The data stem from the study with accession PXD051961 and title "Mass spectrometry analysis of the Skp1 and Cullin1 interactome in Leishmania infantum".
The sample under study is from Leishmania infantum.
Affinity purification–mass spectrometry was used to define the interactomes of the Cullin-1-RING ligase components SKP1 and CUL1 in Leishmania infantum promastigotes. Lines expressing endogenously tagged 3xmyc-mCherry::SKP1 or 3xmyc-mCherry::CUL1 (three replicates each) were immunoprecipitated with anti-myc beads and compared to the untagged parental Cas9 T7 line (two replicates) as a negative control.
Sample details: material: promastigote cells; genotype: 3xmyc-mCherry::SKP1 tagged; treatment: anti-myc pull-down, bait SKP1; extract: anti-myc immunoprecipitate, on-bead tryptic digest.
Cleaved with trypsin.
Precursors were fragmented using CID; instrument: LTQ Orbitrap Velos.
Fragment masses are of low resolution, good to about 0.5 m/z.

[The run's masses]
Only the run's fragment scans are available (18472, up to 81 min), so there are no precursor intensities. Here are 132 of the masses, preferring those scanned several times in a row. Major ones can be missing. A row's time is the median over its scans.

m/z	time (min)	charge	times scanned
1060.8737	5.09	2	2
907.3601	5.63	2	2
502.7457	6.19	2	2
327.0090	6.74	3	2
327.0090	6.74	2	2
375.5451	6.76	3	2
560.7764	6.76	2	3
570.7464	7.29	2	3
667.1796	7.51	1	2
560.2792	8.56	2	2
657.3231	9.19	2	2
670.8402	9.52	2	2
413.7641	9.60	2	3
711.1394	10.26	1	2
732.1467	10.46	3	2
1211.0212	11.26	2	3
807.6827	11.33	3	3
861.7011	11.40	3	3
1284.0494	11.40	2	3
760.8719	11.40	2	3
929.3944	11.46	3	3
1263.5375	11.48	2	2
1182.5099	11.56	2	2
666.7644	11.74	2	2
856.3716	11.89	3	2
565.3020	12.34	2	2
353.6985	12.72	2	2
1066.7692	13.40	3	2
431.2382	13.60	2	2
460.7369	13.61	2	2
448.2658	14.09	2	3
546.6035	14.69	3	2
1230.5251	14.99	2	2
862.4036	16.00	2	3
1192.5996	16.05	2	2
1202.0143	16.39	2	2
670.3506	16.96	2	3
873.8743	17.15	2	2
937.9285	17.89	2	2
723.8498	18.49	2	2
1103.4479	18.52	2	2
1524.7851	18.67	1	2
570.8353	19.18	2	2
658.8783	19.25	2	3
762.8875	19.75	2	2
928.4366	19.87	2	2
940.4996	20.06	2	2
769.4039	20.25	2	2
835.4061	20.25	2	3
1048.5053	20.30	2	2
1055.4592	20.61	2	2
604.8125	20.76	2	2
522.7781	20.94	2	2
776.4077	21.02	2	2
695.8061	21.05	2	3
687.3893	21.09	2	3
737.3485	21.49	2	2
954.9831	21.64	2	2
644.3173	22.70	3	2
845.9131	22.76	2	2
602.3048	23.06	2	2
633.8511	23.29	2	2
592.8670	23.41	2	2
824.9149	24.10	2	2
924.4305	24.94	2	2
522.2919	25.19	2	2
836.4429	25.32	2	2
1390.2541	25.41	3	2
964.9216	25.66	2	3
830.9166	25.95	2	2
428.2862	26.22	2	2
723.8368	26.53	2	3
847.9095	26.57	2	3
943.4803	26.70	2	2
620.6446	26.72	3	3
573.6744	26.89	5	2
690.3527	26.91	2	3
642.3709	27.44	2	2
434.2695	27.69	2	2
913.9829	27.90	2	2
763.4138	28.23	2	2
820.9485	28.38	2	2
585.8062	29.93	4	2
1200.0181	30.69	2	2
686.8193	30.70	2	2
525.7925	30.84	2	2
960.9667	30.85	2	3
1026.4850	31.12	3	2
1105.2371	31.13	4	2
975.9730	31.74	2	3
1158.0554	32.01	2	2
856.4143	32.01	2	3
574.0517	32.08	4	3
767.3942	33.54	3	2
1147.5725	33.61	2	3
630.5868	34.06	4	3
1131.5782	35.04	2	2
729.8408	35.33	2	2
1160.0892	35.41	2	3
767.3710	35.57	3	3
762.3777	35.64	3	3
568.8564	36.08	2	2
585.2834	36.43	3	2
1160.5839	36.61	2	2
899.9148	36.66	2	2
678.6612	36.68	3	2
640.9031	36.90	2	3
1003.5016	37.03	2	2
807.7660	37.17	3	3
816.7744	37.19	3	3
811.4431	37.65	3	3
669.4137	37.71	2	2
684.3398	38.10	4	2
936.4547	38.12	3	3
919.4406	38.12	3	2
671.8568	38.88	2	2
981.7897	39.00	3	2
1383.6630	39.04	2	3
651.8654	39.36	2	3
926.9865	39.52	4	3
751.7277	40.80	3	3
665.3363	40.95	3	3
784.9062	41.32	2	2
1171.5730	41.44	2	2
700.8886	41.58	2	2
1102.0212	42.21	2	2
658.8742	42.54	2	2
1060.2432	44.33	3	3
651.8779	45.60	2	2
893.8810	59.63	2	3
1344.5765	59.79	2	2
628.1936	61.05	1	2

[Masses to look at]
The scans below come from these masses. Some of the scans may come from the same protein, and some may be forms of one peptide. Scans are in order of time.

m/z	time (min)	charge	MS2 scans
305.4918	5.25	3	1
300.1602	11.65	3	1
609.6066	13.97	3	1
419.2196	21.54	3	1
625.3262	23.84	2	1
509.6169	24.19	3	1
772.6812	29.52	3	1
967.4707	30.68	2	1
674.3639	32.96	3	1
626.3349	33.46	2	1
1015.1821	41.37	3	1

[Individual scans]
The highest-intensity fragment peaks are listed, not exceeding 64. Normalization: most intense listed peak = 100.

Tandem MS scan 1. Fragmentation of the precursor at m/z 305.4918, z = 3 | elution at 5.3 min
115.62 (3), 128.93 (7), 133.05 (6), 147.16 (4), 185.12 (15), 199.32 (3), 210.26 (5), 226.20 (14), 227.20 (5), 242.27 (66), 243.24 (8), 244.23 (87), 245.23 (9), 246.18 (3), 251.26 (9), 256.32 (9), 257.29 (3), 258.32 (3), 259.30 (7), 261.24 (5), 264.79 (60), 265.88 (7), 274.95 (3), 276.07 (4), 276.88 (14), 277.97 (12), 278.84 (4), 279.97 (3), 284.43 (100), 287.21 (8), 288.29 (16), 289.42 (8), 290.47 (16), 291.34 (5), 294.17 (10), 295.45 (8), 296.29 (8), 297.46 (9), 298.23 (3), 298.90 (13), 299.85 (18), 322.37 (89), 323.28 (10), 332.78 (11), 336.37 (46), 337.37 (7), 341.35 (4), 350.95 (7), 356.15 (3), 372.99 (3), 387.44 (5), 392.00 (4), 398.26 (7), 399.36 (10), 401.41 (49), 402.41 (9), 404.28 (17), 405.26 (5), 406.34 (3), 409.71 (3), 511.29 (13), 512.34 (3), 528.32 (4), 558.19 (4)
Shortlist:
1. LHM(ox)LC(cam)PK [99%]
Annotated peaks: 147.16: y1, 244.23: y2, 404.28: y3, 332.78: y5++, 401.41: y6++, 251.26: b2, 398.26: b3, 511.29: b4, 256.32: b4++, 336.37: b5++, 226.20: y2-H2O, 299.85: precursor-H2O+++, 405.26: y3 iso1, 512.34: b4 iso1

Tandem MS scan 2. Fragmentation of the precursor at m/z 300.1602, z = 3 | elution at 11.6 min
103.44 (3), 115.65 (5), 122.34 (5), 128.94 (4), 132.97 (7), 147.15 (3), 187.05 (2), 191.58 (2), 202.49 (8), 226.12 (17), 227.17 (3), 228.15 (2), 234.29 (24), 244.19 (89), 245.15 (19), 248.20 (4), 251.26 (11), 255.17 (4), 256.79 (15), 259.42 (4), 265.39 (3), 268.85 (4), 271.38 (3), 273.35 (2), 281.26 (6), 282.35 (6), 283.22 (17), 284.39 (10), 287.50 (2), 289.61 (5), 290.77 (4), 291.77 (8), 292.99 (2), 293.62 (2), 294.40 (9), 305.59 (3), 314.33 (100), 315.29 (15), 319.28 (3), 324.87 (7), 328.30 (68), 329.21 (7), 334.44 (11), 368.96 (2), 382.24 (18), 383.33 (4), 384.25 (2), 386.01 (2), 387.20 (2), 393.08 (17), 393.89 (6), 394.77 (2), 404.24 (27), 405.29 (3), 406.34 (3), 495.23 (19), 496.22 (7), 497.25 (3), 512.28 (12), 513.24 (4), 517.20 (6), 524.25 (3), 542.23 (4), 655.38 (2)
Compared with scan 1, the neutral mass is about 15.99 Da lighter. Shared peaks include scan 1's b2, y1, y2 and y3. Shifted by that mass, divided by the ion's charge: that scan's b3 to 382.24, b4 to 495.23, b4++ to 248.20, b5++ to 328.30, y6++ to 393.08.
Shortlist:
1. LHMLC(cam)PK [99%]
Annotated peaks: 147.15: y1, 244.19: y2, 404.24: y3, 393.08: y6++, 251.26: b2, 382.24: b3, 495.23: b4, 248.20: b4++, 655.38: b5, 328.30: b5++, 226.12: y2-H2O, 387.20: y3-NH3, 294.40: precursor-H2O+++, 383.33: b3 iso1, 405.29: y3 iso1, 496.22: b4 iso1

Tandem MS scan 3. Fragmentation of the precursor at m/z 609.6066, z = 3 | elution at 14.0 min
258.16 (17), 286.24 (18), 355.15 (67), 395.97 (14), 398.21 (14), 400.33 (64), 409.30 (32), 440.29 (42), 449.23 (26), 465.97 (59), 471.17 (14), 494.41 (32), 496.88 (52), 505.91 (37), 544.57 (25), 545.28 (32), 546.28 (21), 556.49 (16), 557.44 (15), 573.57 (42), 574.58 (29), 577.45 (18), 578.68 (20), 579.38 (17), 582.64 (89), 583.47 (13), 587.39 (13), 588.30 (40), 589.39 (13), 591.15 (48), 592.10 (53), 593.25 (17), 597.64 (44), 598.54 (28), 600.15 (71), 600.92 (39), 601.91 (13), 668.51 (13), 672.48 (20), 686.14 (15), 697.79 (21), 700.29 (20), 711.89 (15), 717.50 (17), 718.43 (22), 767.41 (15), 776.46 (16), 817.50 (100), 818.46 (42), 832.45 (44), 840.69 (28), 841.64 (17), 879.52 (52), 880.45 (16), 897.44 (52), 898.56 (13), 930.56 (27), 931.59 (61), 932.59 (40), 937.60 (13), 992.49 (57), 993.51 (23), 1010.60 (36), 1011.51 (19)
Shortlist:
1. HVYGC(cam)TVIGTC(cam)SSEEK [99%]
Annotated peaks: 579.38: y5, 897.44: y8, 449.23: y8++, 1010.60: y9, 505.91: y9++, 686.14: y12++, 400.33: b3, 718.43: b6, 817.50: b7, 409.30: b7++, 930.56: b8, 465.97: b8++, 494.41: b9++, 668.51: b12++, 711.89: b13++, 776.46: b14++, 258.16: y2-H2O, 767.41: b14-H2O++, 818.46: b7 iso1, 898.56: y8 iso1, 1011.51: y9 iso1

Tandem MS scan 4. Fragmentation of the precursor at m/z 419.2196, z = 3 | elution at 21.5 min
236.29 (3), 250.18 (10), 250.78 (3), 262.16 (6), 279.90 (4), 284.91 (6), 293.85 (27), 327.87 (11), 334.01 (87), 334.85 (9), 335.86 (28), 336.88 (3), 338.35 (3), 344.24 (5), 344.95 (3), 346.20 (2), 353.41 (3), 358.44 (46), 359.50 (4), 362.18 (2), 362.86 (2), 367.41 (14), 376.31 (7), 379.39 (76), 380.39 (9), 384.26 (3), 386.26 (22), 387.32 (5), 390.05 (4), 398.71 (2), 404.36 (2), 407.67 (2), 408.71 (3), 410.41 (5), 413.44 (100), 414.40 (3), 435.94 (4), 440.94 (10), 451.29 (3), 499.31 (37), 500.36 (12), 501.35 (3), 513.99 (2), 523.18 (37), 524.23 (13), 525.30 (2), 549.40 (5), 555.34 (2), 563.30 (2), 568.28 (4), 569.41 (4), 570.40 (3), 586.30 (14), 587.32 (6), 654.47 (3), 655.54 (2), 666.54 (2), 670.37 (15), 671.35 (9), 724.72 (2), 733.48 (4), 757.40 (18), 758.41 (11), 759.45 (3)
Shortlist:
1. RGTAISFFNDK [99%]
Annotated peaks: 262.16: y2, 376.31: y3, 523.18: y4, 670.37: y5, 335.86: y5++, 757.40: y6, 379.39: y6++, 435.94: y7++, 386.26: b4, 499.31: b5, 250.18: b5++, 586.30: b6, 293.85: b6++, 733.48: b7, 367.41: b7++, 440.94: b8++, 555.34: b10++, 358.44: b7-H2O++, 413.44: precursor-H2O+++, 387.32: b4 iso1, 500.36: b5 iso1, 524.23: y4 iso1, 587.32: b6 iso1, 758.41: y6 iso1

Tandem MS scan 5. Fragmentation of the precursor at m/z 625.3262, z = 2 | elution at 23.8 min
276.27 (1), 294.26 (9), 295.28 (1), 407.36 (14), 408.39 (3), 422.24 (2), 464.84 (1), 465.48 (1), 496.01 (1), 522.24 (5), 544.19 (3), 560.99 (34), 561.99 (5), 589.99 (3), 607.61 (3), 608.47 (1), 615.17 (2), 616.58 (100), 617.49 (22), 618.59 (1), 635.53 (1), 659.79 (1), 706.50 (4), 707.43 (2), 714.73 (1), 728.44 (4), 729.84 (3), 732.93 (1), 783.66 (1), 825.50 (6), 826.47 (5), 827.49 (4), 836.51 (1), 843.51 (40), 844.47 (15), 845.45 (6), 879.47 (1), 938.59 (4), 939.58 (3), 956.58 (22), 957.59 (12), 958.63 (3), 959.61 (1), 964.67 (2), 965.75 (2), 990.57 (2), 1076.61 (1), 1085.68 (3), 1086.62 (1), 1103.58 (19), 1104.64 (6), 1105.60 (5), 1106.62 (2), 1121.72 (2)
Shortlist:
1. EREEALDIFK [99%]
Annotated peaks: 294.26: y2, 407.36: y3, 522.24: y4, 706.50: y6, 964.67: y8, 560.99: y9++, 544.19: b4, 728.44: b6, 843.51: b7, 956.58: b8, 1103.58: b9, 825.50: b7-H2O, 938.59: b8-H2O, 1085.68: b9-H2O, 616.58: precursor-H2O++, 408.39: y3 iso1, 707.43: y6 iso1, 844.47: b7 iso1, 957.59: b8 iso1, 965.75: y8 iso1, 1104.64: b9 iso1

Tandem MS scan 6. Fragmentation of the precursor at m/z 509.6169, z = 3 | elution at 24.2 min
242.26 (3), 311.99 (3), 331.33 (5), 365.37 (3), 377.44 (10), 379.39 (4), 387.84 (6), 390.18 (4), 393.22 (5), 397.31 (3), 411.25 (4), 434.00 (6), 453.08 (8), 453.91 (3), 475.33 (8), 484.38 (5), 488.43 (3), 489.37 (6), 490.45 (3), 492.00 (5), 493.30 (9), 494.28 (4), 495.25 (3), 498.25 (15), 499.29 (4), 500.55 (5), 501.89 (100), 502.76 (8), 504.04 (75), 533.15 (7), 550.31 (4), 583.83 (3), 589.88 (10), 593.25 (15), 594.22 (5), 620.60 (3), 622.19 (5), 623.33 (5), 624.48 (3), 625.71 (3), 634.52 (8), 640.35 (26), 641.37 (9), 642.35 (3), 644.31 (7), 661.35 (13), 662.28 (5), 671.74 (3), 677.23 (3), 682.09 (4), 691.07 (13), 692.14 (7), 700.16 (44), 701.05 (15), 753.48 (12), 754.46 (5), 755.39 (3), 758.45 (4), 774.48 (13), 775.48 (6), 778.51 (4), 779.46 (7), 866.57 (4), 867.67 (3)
Shortlist:
1. KGEAFQLLQDHIK [99%]
Annotated peaks: 397.31: y3, 640.35: y5, 753.48: y6, 377.44: y6++, 866.57: y7, 498.25: y8++, 700.16: y12++, 661.35: b6, 774.48: b7, 691.07: b12++ or y12-H2O++, 504.04: precursor-H2O+++, 641.37: y5 iso1, 662.28: b6 iso1, 754.46: y6 iso1, 775.48: b7 iso1

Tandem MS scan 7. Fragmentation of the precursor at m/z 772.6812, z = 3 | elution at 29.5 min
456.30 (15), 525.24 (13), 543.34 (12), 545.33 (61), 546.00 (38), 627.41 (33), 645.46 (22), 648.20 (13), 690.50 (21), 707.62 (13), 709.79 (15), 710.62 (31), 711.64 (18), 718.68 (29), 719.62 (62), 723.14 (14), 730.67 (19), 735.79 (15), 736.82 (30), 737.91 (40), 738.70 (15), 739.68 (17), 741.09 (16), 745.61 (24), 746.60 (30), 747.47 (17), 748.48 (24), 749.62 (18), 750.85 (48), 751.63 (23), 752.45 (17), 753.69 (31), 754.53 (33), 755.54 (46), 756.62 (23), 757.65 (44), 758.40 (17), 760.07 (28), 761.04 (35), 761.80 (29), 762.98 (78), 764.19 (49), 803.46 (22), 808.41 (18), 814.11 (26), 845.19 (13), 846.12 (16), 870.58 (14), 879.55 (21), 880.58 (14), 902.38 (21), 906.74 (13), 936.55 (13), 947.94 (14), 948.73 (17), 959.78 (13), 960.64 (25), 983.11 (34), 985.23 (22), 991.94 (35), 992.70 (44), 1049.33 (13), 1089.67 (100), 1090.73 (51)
Shortlist:
1. YGIPC(cam)VLN(deam)GSDLM(ox)AC(cam)AQTGSGK [60%]
Annotated peaks: 648.20: y7, 808.41: y8, 879.55: y9, 757.65: y15++, 814.11: y16++, 991.94: y19++, 803.46: b7, 719.62: b13++, 870.58: b16++, 985.23: b18++, 710.62: b13-H2O++, 880.58: y9 iso1

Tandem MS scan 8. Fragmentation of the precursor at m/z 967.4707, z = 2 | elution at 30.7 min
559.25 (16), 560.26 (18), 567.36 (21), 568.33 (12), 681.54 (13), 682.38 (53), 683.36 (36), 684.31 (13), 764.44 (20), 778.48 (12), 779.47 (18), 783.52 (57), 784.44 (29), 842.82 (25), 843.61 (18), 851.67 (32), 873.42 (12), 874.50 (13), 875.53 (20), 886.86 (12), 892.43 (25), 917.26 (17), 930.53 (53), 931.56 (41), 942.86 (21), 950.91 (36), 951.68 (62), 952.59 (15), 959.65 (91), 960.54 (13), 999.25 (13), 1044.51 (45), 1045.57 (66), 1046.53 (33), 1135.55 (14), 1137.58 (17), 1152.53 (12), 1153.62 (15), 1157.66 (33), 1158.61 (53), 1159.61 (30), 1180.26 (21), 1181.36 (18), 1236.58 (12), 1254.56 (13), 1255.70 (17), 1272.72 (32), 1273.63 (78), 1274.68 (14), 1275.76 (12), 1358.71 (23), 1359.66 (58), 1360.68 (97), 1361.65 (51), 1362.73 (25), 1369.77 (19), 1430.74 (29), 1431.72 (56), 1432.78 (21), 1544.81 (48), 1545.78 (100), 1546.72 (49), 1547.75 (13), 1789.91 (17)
Shortlist:
1. YAGVNASDLNFTNGSYLK [90%]
Annotated peaks: 567.36: y5, 681.54: y6, 1358.71: y12, 778.48: b8, 1152.53: b11, 764.44: y7-H2O, 1254.56: y11-NH3, 559.25: b6-NH3, 873.42: b9-H2O, 874.50: b9-NH3, 1135.55: b11-NH3, 1236.58: b12-NH3

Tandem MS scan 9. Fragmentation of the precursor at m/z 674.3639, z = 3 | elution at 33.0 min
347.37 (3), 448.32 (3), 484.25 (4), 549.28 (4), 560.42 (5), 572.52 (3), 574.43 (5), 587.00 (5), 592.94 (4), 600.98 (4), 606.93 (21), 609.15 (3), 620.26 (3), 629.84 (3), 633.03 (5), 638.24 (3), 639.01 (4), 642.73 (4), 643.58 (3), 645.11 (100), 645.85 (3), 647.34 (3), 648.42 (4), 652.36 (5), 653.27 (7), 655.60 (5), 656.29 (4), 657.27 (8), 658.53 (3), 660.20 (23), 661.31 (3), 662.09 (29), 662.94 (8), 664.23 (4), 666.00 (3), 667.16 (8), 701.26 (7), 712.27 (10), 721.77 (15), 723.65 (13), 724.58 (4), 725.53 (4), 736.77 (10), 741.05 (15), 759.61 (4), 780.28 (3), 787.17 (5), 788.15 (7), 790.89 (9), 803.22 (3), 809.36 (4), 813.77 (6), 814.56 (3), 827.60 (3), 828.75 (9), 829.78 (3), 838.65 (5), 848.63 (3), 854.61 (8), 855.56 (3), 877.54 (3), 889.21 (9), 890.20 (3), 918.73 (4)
Shortlist:
1. LAPLPDQLPVVQEATTGDR selected as M+1 [75%]
Annotated peaks: 448.32: y4, 549.28: y5, 620.26: y6, 877.54: y8, 848.63: b8, 736.77: b14++, 828.75: b16-H2O++

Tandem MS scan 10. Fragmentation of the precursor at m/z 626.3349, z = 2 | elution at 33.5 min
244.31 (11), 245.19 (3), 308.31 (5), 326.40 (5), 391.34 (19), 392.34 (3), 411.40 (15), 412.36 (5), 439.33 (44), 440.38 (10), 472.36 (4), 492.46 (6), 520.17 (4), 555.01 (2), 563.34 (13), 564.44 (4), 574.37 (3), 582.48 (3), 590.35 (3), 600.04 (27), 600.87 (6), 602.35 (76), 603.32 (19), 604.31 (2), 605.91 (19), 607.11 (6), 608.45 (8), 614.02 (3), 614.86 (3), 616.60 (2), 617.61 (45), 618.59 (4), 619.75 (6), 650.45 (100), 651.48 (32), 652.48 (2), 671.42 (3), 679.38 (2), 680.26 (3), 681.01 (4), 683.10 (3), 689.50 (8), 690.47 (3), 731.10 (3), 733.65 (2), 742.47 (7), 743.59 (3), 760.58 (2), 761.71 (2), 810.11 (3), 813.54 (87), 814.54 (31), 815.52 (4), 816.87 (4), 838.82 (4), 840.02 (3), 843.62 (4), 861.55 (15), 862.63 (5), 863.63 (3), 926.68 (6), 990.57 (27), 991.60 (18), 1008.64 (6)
Shortlist:
1. (pyro)-QTLLYSATFPK [99%]
Annotated peaks: 244.31: y2, 391.34: y3, 492.46: y4, 563.34: y5, 650.45: y6, 813.54: y7, 926.68: y8, 439.33: b4, 602.35: b5, 689.50: b6, 760.58: b7, 861.55: b8, 1008.64: b9, 308.31: b3-H2O, 671.42: b6-H2O, 742.47: b7-H2O, 843.62: b8-H2O, 990.57: b9-H2O, 411.40: a4, 617.61: precursor-H2O++, 392.34: y3 iso1, 440.38: b4 iso1, 564.44: y5 iso1, 603.32: b5 iso1, 651.48: y6 iso1, 690.47: b6 iso1, 814.54: y7 iso1, 862.63: b8 iso1

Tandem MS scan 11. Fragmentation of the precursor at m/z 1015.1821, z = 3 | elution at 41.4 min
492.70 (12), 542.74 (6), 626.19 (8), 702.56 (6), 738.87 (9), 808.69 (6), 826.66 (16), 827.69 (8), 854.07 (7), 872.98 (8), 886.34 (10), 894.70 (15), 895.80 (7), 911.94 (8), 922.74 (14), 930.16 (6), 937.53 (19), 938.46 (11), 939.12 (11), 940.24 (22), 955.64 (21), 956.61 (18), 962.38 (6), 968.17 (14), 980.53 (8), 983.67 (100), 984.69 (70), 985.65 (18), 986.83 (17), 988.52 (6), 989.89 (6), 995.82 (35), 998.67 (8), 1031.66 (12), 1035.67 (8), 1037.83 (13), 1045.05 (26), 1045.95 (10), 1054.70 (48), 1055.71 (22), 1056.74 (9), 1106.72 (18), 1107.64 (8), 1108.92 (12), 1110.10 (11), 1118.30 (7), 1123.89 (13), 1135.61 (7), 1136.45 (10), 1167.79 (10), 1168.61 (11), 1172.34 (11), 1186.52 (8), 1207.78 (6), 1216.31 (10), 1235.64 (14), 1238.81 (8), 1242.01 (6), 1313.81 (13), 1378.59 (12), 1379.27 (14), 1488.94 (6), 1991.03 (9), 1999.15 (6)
Shortlist:
1. VSITPNDVEPAESFATM(ox)ALAPALAENVNR [90%]
Annotated peaks: 702.56: y6, 983.67: y9, 492.70: y9++, 1054.70: y10, 1167.79: y11, 1238.81: y12, 1045.05: y20++, 826.66: b8, 955.64: b9, 939.12: b18++, 995.82: b19++, 1378.59: b27++, 808.69: b8-H2O, 937.53: b9-H2O, 1035.67: b10-NH3, 1235.64: b12-NH3, 894.70: b17-H2O++, 930.16: b18-H2O++, 827.69: b8 iso1, 938.46: b9-H2O iso1, 984.69: y9 iso1, 1055.71: y10 iso1

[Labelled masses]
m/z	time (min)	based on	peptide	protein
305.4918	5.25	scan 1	LHM(ox)LC(cam)PK	Oxidoreductase_-_putative (A0A6L0Y2L2)
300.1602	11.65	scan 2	LHMLC(cam)PK	Oxidoreductase_-_putative (A0A6L0Y2L2)
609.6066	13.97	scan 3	HVYGC(cam)TVIGTC(cam)SSEEK	Oxidoreductase_-_putative (A0A6L0Y2L2)
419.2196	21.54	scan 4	RGTAISFFNDK	Probable eukaryotic initiation factor 4A (A0A6L0XLA9)
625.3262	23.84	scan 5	EREEALDIFK	Probable eukaryotic initiation factor 4A (A0A6L0XLA9)
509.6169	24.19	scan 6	KGEAFQLLQDHIK	Mitochondrial_RNA_binding_protein_-_putative (A0A6L0XE46)
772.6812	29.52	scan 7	YGIPC(cam)VLN(deam)GSDLM(ox)AC(cam)AQTGSGK (uncertain)	Probable eukaryotic initiation factor 4A (A0A6L0XLA9), if the peptide is right
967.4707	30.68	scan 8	YAGVNASDLNFTNGSYLK	Oxidoreductase_-_putative (A0A6L0Y2L2)
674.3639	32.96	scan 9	LAPLPDQLPVVQEATTGDR selected as M+1 (uncertain)	Mitochondrial_RNA_binding_protein_-_putative (A0A6L0XE46), if the peptide is right
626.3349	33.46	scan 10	(pyro)-QTLLYSATFPK	Probable eukaryotic initiation factor 4A (A0A6L0XLA9)
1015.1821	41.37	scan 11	VSITPNDVEPAESFATM(ox)ALAPALAENVNR	Probable eukaryotic initiation factor 4A (A0A6L0XLA9)

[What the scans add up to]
- Scans 1, 2, 3 and 8: 3 peptides of Oxidoreductase_-_putative (LINF_360050900, A0A6L0Y2L2). These scans cover residues 45-62, 168-183 and 207-213 of its 340 residues.
- Scans 4, 5, 10 and 11: 4 peptides of Probable eukaryotic initiation factor 4A (LINF_320009100, A0A6L0XLA9). These scans cover residues 122-150, 324-334, 425-434 and 484-494 of its 614 residues. Scan 7 may belong here too.